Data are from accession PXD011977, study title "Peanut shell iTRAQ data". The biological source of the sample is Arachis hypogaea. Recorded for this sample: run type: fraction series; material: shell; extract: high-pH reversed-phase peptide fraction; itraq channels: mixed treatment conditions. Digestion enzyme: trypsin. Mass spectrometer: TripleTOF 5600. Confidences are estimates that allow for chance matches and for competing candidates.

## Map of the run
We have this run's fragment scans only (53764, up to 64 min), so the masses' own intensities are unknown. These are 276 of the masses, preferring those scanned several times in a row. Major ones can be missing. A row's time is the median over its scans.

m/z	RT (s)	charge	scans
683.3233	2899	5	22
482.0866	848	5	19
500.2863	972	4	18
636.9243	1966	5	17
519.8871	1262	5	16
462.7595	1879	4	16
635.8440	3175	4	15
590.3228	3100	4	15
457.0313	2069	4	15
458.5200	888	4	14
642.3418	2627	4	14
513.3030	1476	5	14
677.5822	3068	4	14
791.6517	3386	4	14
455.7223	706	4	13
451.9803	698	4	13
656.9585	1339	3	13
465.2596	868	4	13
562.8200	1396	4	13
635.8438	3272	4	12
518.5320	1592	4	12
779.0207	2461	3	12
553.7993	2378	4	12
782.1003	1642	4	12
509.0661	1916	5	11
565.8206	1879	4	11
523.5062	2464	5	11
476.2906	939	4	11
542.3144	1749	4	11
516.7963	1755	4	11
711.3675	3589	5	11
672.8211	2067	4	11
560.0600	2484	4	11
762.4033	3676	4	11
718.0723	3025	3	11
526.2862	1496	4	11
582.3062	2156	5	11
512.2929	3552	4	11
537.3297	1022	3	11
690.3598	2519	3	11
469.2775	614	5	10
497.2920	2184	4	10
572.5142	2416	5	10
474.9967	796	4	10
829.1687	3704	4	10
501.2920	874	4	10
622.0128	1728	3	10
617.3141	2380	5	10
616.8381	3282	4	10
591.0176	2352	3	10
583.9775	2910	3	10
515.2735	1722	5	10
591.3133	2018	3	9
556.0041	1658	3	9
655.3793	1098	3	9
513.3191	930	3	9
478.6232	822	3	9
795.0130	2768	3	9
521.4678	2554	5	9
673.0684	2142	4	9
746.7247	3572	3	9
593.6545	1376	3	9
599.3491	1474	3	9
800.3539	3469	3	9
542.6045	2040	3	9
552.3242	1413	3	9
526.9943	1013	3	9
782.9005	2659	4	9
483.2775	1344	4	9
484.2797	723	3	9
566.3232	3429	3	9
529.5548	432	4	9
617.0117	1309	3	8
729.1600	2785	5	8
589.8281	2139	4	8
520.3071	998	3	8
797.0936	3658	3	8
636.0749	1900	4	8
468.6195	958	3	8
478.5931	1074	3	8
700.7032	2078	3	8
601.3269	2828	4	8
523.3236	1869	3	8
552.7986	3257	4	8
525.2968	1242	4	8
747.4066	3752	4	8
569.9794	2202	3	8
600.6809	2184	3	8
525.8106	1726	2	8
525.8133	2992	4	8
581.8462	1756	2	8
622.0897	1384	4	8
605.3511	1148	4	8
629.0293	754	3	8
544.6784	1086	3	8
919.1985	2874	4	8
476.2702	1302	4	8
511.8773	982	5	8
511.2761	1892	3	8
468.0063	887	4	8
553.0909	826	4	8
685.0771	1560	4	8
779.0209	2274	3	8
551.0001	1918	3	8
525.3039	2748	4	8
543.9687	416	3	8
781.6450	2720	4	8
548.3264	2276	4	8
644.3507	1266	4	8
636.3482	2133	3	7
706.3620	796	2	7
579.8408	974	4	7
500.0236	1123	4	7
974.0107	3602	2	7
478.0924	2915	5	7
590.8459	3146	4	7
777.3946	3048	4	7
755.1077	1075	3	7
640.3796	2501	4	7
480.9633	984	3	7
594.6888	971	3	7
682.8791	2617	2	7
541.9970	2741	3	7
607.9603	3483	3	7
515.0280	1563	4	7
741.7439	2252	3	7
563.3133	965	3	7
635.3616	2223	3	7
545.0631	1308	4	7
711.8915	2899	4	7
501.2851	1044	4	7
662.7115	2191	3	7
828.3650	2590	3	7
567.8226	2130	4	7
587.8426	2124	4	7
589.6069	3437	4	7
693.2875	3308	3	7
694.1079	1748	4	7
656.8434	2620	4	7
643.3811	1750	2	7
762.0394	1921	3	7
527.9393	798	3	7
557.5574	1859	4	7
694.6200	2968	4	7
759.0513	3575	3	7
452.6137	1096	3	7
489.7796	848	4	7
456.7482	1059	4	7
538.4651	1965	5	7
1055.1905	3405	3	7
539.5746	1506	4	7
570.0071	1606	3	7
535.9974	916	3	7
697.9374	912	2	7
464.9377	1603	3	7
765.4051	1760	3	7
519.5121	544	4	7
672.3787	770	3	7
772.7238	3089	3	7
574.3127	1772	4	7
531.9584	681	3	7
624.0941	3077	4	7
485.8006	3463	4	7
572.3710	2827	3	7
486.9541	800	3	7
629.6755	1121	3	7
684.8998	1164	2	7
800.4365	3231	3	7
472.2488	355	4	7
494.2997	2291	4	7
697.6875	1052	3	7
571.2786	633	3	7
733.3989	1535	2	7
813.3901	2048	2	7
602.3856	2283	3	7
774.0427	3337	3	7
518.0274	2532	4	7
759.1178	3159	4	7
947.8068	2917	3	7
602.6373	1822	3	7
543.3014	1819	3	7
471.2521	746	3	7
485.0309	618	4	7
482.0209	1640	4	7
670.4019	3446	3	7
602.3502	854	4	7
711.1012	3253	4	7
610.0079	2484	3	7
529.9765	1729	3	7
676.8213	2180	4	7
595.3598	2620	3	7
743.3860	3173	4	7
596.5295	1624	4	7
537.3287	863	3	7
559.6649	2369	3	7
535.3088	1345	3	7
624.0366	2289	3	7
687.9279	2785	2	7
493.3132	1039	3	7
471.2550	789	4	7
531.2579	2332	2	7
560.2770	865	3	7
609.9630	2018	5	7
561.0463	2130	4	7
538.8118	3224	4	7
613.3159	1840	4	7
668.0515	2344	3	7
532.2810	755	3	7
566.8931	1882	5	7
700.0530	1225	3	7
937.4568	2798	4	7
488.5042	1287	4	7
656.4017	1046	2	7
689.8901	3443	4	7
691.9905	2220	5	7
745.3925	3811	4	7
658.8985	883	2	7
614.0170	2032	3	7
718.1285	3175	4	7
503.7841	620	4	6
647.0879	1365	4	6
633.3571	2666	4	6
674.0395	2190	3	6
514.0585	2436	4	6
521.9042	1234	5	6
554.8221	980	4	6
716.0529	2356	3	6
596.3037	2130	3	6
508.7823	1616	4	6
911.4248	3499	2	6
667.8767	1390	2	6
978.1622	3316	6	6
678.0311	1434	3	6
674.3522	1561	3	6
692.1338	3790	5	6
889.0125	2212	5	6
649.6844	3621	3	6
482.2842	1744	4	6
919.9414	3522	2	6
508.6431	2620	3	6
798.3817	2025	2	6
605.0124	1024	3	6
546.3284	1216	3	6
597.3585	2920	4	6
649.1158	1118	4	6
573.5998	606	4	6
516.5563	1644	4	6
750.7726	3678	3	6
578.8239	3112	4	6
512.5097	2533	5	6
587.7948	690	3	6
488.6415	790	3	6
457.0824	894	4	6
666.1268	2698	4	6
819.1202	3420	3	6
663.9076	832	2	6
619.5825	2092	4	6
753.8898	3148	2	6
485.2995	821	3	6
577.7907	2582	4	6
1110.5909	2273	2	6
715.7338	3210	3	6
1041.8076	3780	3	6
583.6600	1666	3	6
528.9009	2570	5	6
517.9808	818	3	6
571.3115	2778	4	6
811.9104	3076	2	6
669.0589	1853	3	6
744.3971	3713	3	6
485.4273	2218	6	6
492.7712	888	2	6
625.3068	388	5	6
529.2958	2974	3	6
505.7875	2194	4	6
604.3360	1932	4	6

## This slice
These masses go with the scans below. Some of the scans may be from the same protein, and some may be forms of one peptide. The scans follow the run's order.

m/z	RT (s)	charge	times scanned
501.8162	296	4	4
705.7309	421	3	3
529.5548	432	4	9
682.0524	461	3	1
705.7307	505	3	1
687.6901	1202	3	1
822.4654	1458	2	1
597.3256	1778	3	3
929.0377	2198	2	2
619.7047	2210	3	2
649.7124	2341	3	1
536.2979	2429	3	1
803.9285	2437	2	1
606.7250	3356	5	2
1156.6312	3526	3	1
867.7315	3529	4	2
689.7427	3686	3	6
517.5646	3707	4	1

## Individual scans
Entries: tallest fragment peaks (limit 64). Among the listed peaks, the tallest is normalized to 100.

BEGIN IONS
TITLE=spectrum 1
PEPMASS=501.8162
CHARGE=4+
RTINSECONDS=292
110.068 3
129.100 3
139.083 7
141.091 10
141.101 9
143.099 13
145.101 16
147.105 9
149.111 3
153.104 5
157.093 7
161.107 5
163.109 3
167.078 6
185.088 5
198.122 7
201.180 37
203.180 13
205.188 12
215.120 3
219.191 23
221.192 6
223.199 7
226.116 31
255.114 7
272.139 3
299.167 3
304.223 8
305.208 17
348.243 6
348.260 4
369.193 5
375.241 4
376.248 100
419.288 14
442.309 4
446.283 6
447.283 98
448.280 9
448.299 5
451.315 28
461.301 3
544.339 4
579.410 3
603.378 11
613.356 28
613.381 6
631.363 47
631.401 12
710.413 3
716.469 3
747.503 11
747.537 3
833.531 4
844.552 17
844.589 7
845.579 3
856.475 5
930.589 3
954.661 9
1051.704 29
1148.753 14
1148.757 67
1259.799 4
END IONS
Peptide call: (+304.21)-AAPSPQPPAK(+304.21)K(+304.21)
Conf.: 0.99
Alternatives: none found
Source protein: ATP synthase subunit beta (Ahy_B09g099922, A0A444XW75)
Fragment annotation:
198.122: int. PQ-CO
226.116: int. PQ
305.208: intact tag
348.260: a1
376.248: b1
419.288: a2
442.309: y2^2
447.283: b2
451.315: y1
544.339: b3
603.378: a4
613.356: b4-H2O
631.363: b4
710.413: b5-H2O
856.475: b6
954.661: y3
1051.704: y4
1148.757: y5
1259.799: y6-NH3

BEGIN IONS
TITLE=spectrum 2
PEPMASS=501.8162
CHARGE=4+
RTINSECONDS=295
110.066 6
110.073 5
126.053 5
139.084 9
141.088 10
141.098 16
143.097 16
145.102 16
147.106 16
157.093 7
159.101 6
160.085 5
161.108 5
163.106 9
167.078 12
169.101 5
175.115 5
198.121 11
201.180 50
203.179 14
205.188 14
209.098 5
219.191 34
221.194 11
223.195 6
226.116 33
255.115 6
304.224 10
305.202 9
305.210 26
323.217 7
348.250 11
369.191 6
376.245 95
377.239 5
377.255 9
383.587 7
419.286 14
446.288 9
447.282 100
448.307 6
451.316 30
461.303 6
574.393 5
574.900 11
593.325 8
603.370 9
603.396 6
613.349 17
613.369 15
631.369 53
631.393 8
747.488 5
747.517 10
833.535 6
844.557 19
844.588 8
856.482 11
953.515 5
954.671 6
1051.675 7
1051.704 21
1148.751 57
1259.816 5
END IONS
Same precursor as scan 1 and at about the same time. Shared peaks include scan 1's b1, b2, b4, b6, y1, y3, y4 and y5.
Peptide call: (+304.21)-AAPSPQPPAK(+304.21)K(+304.21)
Conf.: 0.99
Alternatives: none found
Source protein: ATP synthase subunit beta (Ahy_B09g099922, A0A444XW75)
Fragment annotation:
198.121: int. PQ-CO
226.116: int. PQ
305.210: intact tag
348.250: a1
376.245: b1
383.587: y5^3
419.286: a2
447.282: b2
451.316: y1
603.370: a4
613.369: b4-H2O
631.369: b4
856.482: b6
953.515: b7
954.671: y3
1051.704: y4
1148.751: y5
1259.816: y6-NH3

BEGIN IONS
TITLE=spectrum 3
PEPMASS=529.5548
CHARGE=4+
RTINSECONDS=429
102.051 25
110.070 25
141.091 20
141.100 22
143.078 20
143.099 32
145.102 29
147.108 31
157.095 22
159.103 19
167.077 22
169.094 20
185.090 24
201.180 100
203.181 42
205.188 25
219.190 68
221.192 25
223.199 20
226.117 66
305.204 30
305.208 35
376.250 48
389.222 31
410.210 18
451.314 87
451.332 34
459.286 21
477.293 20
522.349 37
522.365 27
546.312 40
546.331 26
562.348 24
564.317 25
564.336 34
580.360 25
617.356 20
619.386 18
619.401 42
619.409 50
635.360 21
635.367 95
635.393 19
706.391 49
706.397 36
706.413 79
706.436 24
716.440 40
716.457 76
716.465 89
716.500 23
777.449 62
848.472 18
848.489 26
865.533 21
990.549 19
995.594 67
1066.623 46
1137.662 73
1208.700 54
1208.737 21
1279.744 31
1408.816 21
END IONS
Peptide call: (+304.21)-ATSAAAAAAPSPQPPAK(+304.21)
Conf.: 0.99
Alternatives: none found
Source protein: ATP synthase subunit beta (Ahy_B09g099922, A0A444XW75)
Fragment annotation:
376.250: b1
451.314: y1
459.286: b2-H2O
477.293: b2
522.349: y2
546.312: b3-H2O
564.336: b3
617.356: b4-H2O
619.409: y3
635.367: b4
706.397: b5
716.457: y4
777.449: b6
848.472: b7
990.549: b9

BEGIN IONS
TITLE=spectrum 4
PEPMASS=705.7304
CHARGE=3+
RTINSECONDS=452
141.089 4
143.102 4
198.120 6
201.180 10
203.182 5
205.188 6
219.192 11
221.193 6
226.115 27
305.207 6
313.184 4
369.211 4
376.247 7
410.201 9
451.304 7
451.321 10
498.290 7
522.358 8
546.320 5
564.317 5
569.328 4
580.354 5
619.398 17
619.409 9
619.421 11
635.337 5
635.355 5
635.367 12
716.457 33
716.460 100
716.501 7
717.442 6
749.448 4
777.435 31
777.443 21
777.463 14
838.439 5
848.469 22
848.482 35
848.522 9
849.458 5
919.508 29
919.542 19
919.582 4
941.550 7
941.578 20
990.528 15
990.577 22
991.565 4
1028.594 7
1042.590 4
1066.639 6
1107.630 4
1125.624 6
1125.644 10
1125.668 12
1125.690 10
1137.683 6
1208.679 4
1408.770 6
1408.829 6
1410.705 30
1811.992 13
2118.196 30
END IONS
Same neutral mass as scan 3, in a different charge state and at about the same time. Shared peaks include scan 3's b1, b4, b6, b7, y1, y2, y3 and y4.
Peptide call: (+304.21)-ATSAAAAAAPSPQPPAK(+304.21)
Conf.: 0.99
Alternatives: none found
Source protein: ATP synthase subunit beta (Ahy_B09g099922, A0A444XW75)
Fragment annotation:
376.247: b1
451.321: y1
522.358: y2
546.320: b3-H2O
619.409: y3
635.367: b4
716.460: y4
749.448: a6
777.443: b6
848.482: b7
919.508: b8
941.578: y6
1028.594: y7
1107.630: y8-H2O
1125.668: y8

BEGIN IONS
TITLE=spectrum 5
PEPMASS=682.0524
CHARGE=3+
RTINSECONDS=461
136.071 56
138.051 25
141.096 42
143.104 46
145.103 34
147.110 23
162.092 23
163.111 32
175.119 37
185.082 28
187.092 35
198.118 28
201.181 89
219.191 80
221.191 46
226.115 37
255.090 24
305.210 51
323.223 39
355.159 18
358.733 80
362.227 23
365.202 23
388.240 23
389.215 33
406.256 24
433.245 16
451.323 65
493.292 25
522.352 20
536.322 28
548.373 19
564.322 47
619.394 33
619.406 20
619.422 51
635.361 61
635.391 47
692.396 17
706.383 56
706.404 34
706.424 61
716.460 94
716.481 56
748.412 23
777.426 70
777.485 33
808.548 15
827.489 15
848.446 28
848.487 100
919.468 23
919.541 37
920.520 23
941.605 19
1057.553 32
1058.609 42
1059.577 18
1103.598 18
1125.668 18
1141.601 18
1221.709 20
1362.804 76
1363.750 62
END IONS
Compared with scan 4, this peptide measures about 71.03 Da lighter. The peaks in common include that scan's y1, y2, y3, y4 and y8. Moved by the same mass: scan 4's b4 to 564.322 (b3 here), b6 to 706.404 (b5 here), b8 to 848.487 (b7 here).
Peptide call: (+304.21)-TSAAAAAAPSPQPPAK(+304.21)
Conf.: 0.99
Alternatives: none found
Source protein: ATP synthase subunit beta (Ahy_B09g099922, A0A444XW75)
Fragment annotation:
305.210: intact tag
358.733: y4^2
406.256: b1
451.323: y1
493.292: b2
522.352: y2
564.322: b3
619.406: y3
635.361: b4
706.404: b5
716.460: y4
777.426: b6
827.489: y5-NH3
848.487: b7
1103.598: b10
1125.668: y8

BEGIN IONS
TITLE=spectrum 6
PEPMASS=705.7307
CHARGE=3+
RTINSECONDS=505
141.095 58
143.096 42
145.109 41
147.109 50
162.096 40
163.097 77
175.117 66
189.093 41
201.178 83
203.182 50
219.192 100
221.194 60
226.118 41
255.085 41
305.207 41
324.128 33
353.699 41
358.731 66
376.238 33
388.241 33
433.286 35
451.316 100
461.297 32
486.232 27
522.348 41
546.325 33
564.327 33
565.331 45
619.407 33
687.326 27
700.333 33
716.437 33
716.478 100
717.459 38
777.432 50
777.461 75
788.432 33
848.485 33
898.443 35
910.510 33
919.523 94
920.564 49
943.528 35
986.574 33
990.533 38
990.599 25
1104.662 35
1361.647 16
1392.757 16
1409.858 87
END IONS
The same precursor as scan 4. Recurring here: that scan's b6, b7, b8, y1, y2 and y3.
Peptide call: (+304.21)-ATSAAAAAAPSPQPPAK(+304.21)
Conf.: 0.99
Alternatives: none found
Source protein: ATP synthase subunit beta (Ahy_B09g099922, A0A444XW75)
Fragment annotation:
358.731: y4^2
451.316: y1
522.348: y2
546.325: b3-H2O
564.327: b3
619.407: y3
777.432: b6
848.485: b7
919.523: b8
990.533: b9
1392.757: y12-NH3

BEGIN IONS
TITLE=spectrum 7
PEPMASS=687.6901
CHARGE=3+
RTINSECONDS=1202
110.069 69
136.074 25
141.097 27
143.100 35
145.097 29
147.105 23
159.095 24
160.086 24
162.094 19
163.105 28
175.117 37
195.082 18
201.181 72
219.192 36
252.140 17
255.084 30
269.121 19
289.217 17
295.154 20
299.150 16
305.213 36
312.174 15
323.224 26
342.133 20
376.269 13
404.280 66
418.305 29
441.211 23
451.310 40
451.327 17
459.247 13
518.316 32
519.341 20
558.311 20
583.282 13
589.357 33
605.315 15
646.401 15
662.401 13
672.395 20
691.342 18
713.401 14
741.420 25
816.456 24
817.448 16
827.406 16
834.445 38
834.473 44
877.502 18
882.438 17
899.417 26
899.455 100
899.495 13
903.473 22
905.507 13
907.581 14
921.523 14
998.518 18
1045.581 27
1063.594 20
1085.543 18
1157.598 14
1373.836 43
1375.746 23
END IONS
Peptide call: (+304.21)-VNATSGAASVPDEVFHR
Conf.: 0.99
Alternatives: none found
Source protein: Protein SSUH2 homolog (Ahy_B04g072524, A0A444ZN52)
Fragment annotation:
110.069: immonium H
175.117: y1
295.154: y2-NH3
305.213: intact tag
312.174: y2
404.280: b1
441.211: y7-H2O^2
459.247: y3
518.316: b2
558.311: y4
589.357: b3
605.315: y11-H2O^2
672.395: b4-H2O
816.456: b6-H2O
817.448: b6-NH3
834.473: b6
877.502: a7
905.507: b7
998.518: y8
1085.543: y9

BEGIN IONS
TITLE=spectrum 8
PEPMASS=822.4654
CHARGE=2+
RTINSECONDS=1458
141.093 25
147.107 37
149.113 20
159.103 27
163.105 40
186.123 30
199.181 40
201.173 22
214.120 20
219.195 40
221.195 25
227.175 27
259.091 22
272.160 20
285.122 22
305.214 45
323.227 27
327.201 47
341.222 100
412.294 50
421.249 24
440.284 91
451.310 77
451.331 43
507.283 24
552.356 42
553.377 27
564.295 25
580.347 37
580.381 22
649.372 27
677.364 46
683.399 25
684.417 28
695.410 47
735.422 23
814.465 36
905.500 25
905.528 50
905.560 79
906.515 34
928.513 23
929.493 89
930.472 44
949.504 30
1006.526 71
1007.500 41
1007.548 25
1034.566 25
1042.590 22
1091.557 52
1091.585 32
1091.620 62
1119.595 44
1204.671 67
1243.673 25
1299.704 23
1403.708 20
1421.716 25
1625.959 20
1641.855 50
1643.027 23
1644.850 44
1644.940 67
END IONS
Peptide call: IINVIGEPIDEK(+304.21)
Conf.: 0.99
Alternatives: none found
Source protein: ATP synthase subunit beta (Ahy_B09g099922, A0A444XW75)
Fragment annotation:
199.181: a2
227.175: b2
305.214: intact tag
327.201: int. INV
341.222: b3
412.294: a4
440.284: b4
451.310: y1
553.377: b5
677.364: y3-H2O
905.528: y5
1034.566: y6
1091.585: y7
1204.671: y8

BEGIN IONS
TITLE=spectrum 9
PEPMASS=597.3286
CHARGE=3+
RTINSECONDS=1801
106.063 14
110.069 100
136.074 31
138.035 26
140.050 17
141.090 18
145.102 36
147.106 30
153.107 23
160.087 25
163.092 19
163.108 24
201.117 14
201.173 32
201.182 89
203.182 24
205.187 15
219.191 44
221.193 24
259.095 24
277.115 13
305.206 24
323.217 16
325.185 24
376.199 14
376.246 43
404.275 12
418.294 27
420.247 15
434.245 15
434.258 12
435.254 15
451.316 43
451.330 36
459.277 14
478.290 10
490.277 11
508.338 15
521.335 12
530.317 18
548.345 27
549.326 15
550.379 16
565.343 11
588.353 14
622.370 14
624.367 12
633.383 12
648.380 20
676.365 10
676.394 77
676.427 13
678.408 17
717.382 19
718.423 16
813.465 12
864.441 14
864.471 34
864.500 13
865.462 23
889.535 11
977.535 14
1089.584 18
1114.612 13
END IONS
Peptide call: (+304.21)-ATAQHLFEVINSR
Conf.: 0.99
Alternatives: none found
Source protein: Glycerol-3-phosphate dehydrogenase [NAD(+)] (Ahy_A03g016046, A0A445E242)
Fragment annotation:
110.069: immonium H
376.199: y3
376.246: b1
530.317: b3-H2O
548.345: b3
588.353: y5
676.394: b4
717.382: y6
813.465: b5
864.471: y7
977.535: y8
1114.612: y9

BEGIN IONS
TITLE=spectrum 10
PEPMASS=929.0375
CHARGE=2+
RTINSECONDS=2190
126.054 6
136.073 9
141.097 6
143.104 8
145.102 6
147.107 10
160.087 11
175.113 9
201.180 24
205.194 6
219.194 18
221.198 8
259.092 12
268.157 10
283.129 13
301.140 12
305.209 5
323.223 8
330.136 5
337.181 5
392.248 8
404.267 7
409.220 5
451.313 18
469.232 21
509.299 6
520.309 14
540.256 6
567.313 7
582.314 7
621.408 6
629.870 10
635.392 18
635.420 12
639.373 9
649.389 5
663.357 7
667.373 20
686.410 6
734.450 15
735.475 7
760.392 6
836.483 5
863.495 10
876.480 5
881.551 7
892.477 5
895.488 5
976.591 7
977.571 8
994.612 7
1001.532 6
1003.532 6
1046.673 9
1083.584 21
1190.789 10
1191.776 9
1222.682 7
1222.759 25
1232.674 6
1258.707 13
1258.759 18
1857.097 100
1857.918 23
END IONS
Peptide call: (+304.21)-SQFPVLFVPSK(+304.21)
Conf.: 0.99
Alternatives: none found
Source protein: Protein SSUH2 homolog (Ahy_B04g072524, A0A444ZN52)
Fragment annotation:
392.248: b1
451.313: y1
520.309: b2
635.392: y3
639.373: a3
667.373: b3
863.495: b5
881.551: y5
976.591: b6
994.612: y6

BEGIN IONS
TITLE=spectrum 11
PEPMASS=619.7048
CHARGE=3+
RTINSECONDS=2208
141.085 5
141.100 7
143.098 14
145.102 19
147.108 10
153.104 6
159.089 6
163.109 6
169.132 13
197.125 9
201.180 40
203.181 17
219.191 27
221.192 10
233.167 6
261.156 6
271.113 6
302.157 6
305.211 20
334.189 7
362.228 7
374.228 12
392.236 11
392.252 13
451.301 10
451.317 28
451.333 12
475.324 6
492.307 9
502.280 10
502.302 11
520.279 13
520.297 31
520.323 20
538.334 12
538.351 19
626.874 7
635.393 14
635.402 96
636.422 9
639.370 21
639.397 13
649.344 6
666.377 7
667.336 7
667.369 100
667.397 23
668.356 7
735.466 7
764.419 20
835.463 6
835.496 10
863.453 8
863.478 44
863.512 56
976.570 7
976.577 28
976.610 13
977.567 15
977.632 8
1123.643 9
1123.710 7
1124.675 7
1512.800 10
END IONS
Same neutral mass as scan 10, at another charge and at about the same time. The peaks in common include scan 10's b1, b2, b3, b5, b6, y1 and y3.
Peptide call: (+304.21)-SQFPVLFVPSK(+304.21)
Conf.: 0.99
Alternatives: none found
Source protein: Protein SSUH2 homolog (Ahy_B04g072524, A0A444ZN52)
Fragment annotation:
305.211: intact tag
392.252: b1
451.317: y1
492.307: a2
502.302: b2-H2O
520.297: b2
538.351: y2
635.402: y3
639.370: a3
667.369: b3
764.419: b4
835.496: a5
863.478: b5
863.512: y5-H2O
976.577: b6
976.610: y6-H2O
1123.643: b7

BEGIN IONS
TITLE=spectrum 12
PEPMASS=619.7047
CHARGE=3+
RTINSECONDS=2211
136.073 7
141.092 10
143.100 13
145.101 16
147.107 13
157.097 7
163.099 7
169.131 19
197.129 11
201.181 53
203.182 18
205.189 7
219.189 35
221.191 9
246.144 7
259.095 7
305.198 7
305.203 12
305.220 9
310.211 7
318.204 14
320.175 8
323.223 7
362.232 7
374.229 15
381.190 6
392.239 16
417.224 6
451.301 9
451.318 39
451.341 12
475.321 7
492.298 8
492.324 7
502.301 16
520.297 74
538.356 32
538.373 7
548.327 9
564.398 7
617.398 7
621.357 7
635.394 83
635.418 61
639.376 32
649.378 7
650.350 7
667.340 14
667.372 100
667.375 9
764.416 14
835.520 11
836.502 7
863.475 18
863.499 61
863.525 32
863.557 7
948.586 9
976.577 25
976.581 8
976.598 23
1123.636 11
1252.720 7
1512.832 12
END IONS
Same precursor as scan 11 and at about the same time. Recurring here: scan 11's b2, b3, b4, b6, b7, y1, y2 and y3.
Peptide call: (+304.21)-SQFPVLFVPSK(+304.21)
Conf.: 0.99
Alternatives: none found
Source protein: Protein SSUH2 homolog (Ahy_B04g072524, A0A444ZN52)
Fragment annotation:
169.131: int. PV-CO
197.129: int. PV
310.211: int. PVL
318.204: y3^2
392.239: b1
451.318: y1
502.301: b2-H2O
520.297: b2
538.356: y2
617.398: y3-H2O
635.394: y3
639.376: a3
650.350: b3-NH3
667.372: b3
764.416: b4
863.499: b5
863.525: y5-H2O
976.577: b6
976.598: y6-H2O
1123.636: b7

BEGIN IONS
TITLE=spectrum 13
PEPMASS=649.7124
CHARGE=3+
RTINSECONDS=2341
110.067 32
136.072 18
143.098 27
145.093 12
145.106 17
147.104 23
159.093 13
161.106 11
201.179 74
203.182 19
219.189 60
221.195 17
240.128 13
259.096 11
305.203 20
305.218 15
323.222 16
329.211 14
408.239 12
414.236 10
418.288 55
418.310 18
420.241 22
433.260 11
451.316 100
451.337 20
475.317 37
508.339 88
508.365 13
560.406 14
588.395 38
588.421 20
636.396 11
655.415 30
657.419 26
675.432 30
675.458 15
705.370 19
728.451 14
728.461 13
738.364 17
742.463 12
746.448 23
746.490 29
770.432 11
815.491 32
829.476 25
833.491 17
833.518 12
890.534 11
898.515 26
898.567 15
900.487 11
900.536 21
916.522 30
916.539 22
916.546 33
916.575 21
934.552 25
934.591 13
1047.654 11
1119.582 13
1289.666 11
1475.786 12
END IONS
Peptide call: (+304.21)-IGLSASTIASSFGK(+304.21)
Conf.: 0.99
Alternatives: none found
Source protein: Pantothenate kinase 2 (Ahy_B10g105304, A0A444X7N7)
Fragment annotation:
451.316: y1
475.317: b2
508.339: y2
560.406: a3
588.395: b3
655.415: y3
657.419: b4-H2O
675.432: b4
728.461: b5-H2O
815.491: b6-H2O
829.476: y5
833.491: b6
916.539: b7-H2O
934.552: b7
1047.654: b8

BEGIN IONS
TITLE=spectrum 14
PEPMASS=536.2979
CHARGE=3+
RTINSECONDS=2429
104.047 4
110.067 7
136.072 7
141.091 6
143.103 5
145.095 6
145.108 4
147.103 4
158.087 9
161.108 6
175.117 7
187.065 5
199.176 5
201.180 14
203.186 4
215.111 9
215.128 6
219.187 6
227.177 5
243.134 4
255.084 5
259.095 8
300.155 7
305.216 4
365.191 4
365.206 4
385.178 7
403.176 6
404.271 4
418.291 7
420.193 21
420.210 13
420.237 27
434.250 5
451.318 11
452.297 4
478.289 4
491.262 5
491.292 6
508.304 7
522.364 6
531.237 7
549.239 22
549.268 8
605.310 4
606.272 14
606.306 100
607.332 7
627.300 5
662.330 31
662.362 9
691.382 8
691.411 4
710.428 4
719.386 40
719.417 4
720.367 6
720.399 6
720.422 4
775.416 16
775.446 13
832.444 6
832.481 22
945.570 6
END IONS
Peptide call: (+304.21)-DADLIILEGMGR
Conf.: 0.99
Alternatives: none found
Source protein: Pantothenate kinase 2 (Ahy_B10g105304, A0A444X7N7)
Fragment annotation:
175.117: y1
215.111: y2-NH3
227.177: int. LI
243.134: int. LE
300.155: int. ADL
305.216: intact tag
403.176: y4-NH3
420.210: y4
420.237: b1
531.237: y5-H2O
549.239: y5
606.306: b3
662.330: y6
719.386: b4
775.416: y7
832.481: b5
945.570: b6

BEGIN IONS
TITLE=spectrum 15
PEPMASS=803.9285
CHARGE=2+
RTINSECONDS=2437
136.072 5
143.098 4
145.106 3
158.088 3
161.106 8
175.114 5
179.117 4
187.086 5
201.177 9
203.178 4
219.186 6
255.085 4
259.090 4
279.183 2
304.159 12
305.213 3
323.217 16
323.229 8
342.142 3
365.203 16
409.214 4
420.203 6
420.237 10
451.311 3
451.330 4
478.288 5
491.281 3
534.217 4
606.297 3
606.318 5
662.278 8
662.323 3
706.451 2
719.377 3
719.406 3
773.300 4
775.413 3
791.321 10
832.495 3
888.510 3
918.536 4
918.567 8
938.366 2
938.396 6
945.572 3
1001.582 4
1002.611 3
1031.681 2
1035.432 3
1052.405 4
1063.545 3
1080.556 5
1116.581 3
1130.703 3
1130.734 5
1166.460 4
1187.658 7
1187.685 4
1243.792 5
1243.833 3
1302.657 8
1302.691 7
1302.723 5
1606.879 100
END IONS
The same neutral mass as scan 14, at another charge and at about the same time. Recurring here: that scan's b1, b3, b4, b6, y4, y6 and y7.
Peptide call: (+304.21)-DADLIILEGMGR
Conf.: 0.90
Alternatives: none found
Source protein: Pantothenate kinase 2 (Ahy_B10g105304, A0A444X7N7)
Fragment annotation:
305.213: intact tag
420.203: y4
420.237: b1
491.281: b2
606.297: b3
662.323: y6
719.377: b4
775.413: y7
888.510: y8
945.572: b6
1001.582: y9
1187.658: y11
1187.685: b8
1606.879: precursor

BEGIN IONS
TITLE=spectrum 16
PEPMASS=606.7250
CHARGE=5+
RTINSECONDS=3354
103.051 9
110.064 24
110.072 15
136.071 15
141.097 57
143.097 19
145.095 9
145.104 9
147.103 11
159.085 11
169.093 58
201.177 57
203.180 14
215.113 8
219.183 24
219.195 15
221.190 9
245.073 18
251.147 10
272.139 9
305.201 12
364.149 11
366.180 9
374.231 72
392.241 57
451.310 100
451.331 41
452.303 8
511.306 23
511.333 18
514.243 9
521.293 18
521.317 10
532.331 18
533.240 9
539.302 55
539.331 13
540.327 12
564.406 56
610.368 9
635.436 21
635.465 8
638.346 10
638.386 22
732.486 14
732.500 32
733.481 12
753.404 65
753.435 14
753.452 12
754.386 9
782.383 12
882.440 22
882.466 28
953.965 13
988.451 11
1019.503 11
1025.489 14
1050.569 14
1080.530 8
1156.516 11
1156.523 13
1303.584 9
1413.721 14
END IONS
Peptide call: (+304.21)-SFVDEPAFTDLHWGMFIPAIK(+304.21)
Conf.: 0.99
Alternatives: none found
Source protein: Acyl-coenzyme A oxidase (Ahy_A01g002915, A0A445ES50)
Fragment annotation:
110.072: immonium H
364.149: int. FTD
392.241: b1
451.310: y1
511.306: a2
521.293: b2-H2O
539.302: b2
564.406: y2
635.436: y3
638.386: b3
732.486: y4
753.404: b4
882.440: b5
953.965: b14^2
1019.503: b15^2

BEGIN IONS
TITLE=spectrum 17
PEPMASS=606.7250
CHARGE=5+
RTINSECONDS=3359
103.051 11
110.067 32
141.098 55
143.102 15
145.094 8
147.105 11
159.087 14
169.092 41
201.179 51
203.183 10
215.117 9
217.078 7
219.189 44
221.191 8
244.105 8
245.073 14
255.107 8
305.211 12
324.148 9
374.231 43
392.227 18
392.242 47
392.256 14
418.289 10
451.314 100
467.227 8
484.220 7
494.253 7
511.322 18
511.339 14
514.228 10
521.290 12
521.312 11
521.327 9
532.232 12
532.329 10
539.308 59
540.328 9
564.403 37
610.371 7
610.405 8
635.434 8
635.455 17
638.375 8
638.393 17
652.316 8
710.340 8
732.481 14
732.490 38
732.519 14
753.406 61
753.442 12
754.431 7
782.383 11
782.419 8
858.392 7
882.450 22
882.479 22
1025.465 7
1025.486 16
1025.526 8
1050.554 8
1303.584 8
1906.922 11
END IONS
Same precursor as scan 16 and at about the same time. The peaks in common include scan 16's b2, b3, b4, b5, y1, y2, y3 and y4.
Peptide call: (+304.21)-SFVDEPAFTDLHWGMFIPAIK(+304.21)
Conf.: 0.99
Alternatives: none found
Source protein: Acyl-coenzyme A oxidase (Ahy_A01g002915, A0A445ES50)
Fragment annotation:
305.211: intact tag
392.242: b1
451.314: y1
494.253: int. LHWG
511.322: a2
521.312: b2-H2O
539.308: b2
564.403: y2
635.434: y3
638.375: b3
732.490: y4
753.406: b4
882.450: b5
1050.554: b7
1906.922: b14

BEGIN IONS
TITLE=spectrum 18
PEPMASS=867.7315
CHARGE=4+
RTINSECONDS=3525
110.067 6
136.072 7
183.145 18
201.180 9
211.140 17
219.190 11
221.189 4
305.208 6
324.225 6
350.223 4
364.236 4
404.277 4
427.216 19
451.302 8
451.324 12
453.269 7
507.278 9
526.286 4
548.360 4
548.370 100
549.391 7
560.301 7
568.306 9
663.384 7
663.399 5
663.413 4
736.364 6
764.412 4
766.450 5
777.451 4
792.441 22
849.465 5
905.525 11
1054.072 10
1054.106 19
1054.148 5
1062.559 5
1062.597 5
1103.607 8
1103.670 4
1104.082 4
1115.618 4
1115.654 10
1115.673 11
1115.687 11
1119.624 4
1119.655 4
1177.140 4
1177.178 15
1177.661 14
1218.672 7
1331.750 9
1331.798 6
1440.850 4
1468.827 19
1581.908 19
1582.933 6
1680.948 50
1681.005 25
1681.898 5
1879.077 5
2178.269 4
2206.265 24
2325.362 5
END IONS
Peptide call: (+304.21)-SDASALNVGVLHLVPTLDVFPLLEDPK(+304.21)
Conf.: 0.99
Alternatives: none found
Source protein: Pantothenate kinase 2 (Ahy_B10g105304, A0A444X7N7)
Fragment annotation:
364.236: int. LHL
427.216: int. PTLD
451.324: y1
453.269: y5^2
507.278: b2
526.286: int. PTLDV
548.370: y2
560.301: b3-H2O
663.399: y3
736.364: b5
792.441: y4
849.465: b6
905.525: y5
1054.106: b18^2
1062.559: b8
1103.607: b19^2
1115.654: y7
1177.140: b20^2
1218.672: b10
1331.750: b11
1468.827: b12
1581.908: b13
1680.948: b14
1879.077: b16
2206.265: b19

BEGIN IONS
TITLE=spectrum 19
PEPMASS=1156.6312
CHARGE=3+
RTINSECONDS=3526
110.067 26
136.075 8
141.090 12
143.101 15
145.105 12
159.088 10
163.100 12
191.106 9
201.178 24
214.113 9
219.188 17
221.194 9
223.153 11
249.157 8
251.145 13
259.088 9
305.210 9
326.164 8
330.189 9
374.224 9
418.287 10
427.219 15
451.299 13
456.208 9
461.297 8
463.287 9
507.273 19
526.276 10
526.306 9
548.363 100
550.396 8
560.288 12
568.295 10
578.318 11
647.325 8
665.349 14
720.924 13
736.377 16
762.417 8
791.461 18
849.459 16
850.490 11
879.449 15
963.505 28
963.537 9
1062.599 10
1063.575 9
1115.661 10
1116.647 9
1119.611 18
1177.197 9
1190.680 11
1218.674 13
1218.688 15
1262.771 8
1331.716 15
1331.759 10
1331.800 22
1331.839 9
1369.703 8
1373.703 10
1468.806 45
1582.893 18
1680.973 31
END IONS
Same neutral mass as scan 18, at another charge and at about the same time. Recurring here: scan 18's b5, b6, b10, b11, b12, b14, y2 and y7.
Peptide call: (+304.21)-SDASALNVGVLHLVPTLDVFPLLEDPK(+304.21)
Conf.: 0.99
Alternatives: none found
Source protein: Pantothenate kinase 2 (Ahy_B10g105304, A0A444X7N7)
Fragment annotation:
427.219: int. PTLD
507.273: b2
548.363: y2
560.288: b3-H2O
578.318: b3
647.325: b4-H2O
665.349: b4
736.377: b5
791.461: b13^2
849.459: b6
963.505: b7
1062.599: b8
1115.661: y7
1116.647: y17-H2O^2
1119.611: b9
1190.680: a10
1218.674: b10
1331.759: b11
1468.806: b12
1680.973: b14

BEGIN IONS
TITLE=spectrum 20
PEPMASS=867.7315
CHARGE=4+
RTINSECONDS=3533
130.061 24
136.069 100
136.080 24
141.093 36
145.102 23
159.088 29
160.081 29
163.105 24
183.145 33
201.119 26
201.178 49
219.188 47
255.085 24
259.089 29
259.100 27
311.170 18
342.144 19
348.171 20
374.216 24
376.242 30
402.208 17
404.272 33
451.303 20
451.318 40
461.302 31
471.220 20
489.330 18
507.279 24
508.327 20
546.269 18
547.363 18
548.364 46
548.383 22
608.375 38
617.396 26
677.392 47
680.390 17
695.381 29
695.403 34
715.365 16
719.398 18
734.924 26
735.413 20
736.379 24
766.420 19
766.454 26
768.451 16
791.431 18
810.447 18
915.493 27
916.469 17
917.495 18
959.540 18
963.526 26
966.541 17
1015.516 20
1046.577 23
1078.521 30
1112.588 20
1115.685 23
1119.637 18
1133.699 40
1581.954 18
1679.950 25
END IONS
Same precursor as scan 18 and at about the same time. Shared peaks include scan 18's b2, b5, y1 and y2.
Peptide call: (+304.21)-SDASALNVGVLHLVPTLDVFPLLEDPK(+304.21)
Conf.: 0.55
Alternatives: (+304.21)-MWELVRDEK(+304.21)VLMIGIHGMGGVGK(+304.21) [0.05]
The evidence is split between these peptides.
Source protein: Pantothenate kinase 2 (Ahy_B10g105304, A0A444X7N7), if the peptide is right
Fragment annotation (top candidate):
451.318: y1
507.279: b2
548.364: y2
736.379: b5

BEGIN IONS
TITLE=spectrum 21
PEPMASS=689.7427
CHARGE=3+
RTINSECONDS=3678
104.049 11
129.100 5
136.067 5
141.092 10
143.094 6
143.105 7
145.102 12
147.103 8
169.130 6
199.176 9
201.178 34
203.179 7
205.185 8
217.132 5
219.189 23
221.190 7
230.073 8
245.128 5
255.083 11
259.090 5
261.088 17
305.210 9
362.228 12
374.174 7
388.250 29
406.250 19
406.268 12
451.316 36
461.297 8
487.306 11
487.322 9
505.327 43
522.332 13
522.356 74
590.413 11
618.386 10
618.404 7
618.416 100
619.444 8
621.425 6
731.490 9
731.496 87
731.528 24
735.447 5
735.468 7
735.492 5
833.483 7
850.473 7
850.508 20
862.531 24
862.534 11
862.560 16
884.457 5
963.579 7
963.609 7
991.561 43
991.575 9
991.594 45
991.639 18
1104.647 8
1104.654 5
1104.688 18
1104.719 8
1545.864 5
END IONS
Peptide call: (+304.21)-TVLIMELIN(+0.98)NVAK(+304.21)
Conf.: 0.95
Alternatives: none found
Source protein: ATP synthase subunit beta (Ahy_B09g099922, A0A444XW75)
Fragment annotation:
261.088: int. ME
305.210: intact tag
374.174: int. IME
406.268: b1
451.316: y1
487.322: b2-H2O
505.327: b2
522.356: y2
590.413: a3
618.416: b3
621.425: y3
731.496: b4
735.468: y4
833.483: y5-NH3
850.508: y5
862.534: b5
963.579: y6
991.575: b6
1104.654: b7
1545.864: b11

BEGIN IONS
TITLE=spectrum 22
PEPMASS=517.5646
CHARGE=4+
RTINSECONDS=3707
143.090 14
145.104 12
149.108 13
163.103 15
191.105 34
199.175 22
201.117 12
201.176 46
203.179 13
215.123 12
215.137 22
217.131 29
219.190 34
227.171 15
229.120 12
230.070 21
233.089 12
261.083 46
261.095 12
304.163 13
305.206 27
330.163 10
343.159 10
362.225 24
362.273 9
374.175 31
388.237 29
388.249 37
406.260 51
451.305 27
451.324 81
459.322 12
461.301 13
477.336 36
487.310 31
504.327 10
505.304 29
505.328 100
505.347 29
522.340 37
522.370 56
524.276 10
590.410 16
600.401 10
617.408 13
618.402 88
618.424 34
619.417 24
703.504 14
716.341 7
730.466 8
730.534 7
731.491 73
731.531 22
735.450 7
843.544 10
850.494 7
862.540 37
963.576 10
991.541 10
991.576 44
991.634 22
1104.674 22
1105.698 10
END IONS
Same neutral mass as scan 21, in a different charge state and at about the same time. Recurring here: scan 21's b3, b4, b5, b6, b7, y1, y5 and y6.
Peptide call: (+304.21)-TVLIMELIN(+0.98)NVAK(+304.21)
Conf.: 0.65
Alternatives: (+304.21)-TVLIMELINN(+0.98)VAK(+304.21) [0.25]; (+304.21)-TVLIMELINNVAK(+304.21) via the M+1 peak [0.05]
Source protein: ATP synthase subunit beta (Ahy_B09g099922, A0A444XW75)
Fragment annotation (top candidate):
343.159: int. IN(+0.98)N
374.175: int. IME
406.260: b1
451.324: y1
477.336: a2
487.310: b2-H2O
505.328: b2
590.410: a3
600.401: b3-H2O
618.402: b3
703.504: a4
731.491: b4
850.494: y5
862.540: b5
963.576: y6
991.576: b6
1104.674: b7

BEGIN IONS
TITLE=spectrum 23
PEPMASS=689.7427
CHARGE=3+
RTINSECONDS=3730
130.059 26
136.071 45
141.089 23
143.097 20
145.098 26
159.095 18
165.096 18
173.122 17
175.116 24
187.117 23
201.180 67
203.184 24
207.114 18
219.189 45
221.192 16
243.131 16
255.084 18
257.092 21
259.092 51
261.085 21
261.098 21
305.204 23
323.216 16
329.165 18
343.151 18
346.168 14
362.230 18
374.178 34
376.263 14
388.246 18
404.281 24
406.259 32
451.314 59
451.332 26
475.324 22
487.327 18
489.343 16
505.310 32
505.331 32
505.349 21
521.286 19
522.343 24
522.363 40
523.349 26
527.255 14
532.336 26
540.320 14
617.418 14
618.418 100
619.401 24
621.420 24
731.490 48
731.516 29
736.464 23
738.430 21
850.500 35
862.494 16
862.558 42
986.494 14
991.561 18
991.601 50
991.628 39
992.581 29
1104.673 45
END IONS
The same precursor as scan 21. A modification may sit on another residue here, which would move the fragments between the two sites. Shared peaks include scan 21's b3, b4, b6, b7, y1, y2, y3 and y5.
Peptide call: (+304.21)-TVLIMELINN(+0.98)VAK(+304.21)
Conf.: 0.90
Alternatives: (+304.21)-TVLIMELIN(+0.98)NVAK(+304.21) [0.05]
Too few site-determining ions to place the modification firmly.
Source protein: ATP synthase subunit beta (Ahy_B09g099922, A0A444XW75)
Fragment annotation (top candidate):
374.178: int. IME
406.259: b1
451.314: y1
487.327: b2-H2O
505.331: b2
522.363: y2
618.418: b3
621.420: y3
731.490: b4
736.464: y4
850.500: y5
991.561: b6
1104.673: b7

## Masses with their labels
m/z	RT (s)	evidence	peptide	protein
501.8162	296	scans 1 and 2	(+304.21)-AAPSPQPPAK(+304.21)K(+304.21)	ATP synthase subunit beta (A0A444XW75)
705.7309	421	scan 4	(+304.21)-ATSAAAAAAPSPQPPAK(+304.21)	ATP synthase subunit beta (A0A444XW75)
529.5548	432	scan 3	(+304.21)-ATSAAAAAAPSPQPPAK(+304.21)	ATP synthase subunit beta (A0A444XW75)
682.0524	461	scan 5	(+304.21)-TSAAAAAAPSPQPPAK(+304.21)	ATP synthase subunit beta (A0A444XW75)
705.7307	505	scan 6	(+304.21)-ATSAAAAAAPSPQPPAK(+304.21)	ATP synthase subunit beta (A0A444XW75)
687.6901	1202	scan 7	(+304.21)-VNATSGAASVPDEVFHR	Protein SSUH2 homolog (A0A444ZN52)
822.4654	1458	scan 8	IINVIGEPIDEK(+304.21)	ATP synthase subunit beta (A0A444XW75)
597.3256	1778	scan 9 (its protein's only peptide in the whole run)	(+304.21)-ATAQHLFEVINSR	Glycerol-3-phosphate dehydrogenase [NAD(+)] (A0A445E242) (rests on one peptide)
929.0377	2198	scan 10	(+304.21)-SQFPVLFVPSK(+304.21)	Protein SSUH2 homolog (A0A444ZN52)
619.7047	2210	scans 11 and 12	(+304.21)-SQFPVLFVPSK(+304.21)	Protein SSUH2 homolog (A0A444ZN52)
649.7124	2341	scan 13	(+304.21)-IGLSASTIASSFGK(+304.21)	Pantothenate kinase 2 (A0A444X7N7)
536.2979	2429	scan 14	(+304.21)-DADLIILEGMGR	Pantothenate kinase 2 (A0A444X7N7)
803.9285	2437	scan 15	(+304.21)-DADLIILEGMGR	Pantothenate kinase 2 (A0A444X7N7)
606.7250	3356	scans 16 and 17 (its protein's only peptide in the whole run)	(+304.21)-SFVDEPAFTDLHWGMFIPAIK(+304.21)	Acyl-coenzyme A oxidase (A0A445ES50) (rests on one peptide)
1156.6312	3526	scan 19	(+304.21)-SDASALNVGVLHLVPTLDVFPLLEDPK(+304.21)	Pantothenate kinase 2 (A0A444X7N7)
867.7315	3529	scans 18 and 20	(+304.21)-SDASALNVGVLHLVPTLDVFPLLEDPK(+304.21)	Pantothenate kinase 2 (A0A444X7N7)
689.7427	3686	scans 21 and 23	(+304.21)-TVLIMELIN(+0.98)NVAK(+304.21)	ATP synthase subunit beta (A0A444XW75)
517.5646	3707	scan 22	(+304.21)-TVLIMELIN(+0.98)NVAK(+304.21) (modification uncertain)	ATP synthase subunit beta (A0A444XW75)

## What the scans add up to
- Scans 1, 2, 3, 4, 5, 6, 8, 21, 22 and 23: 5 peptides of ATP synthase subunit beta (Ahy_B09g099922, A0A444XW75). These scans cover residues 54-71, 173-184 and 252-264 of its 570 residues.
- Scans 7, 10, 11 and 12: 2 peptides of Protein SSUH2 homolog (Ahy_B04g072524, A0A444ZN52). These scans cover residues 175-185 and 299-315 of its 418 residues.
- Scans 13, 14, 15, 18 and 19: 3 peptides of Pantothenate kinase 2 (Ahy_B10g105304, A0A444X7N7). These scans cover residues 333-346, 548-574 and 886-897 of its 942 residues. Scan 20 may belong here too.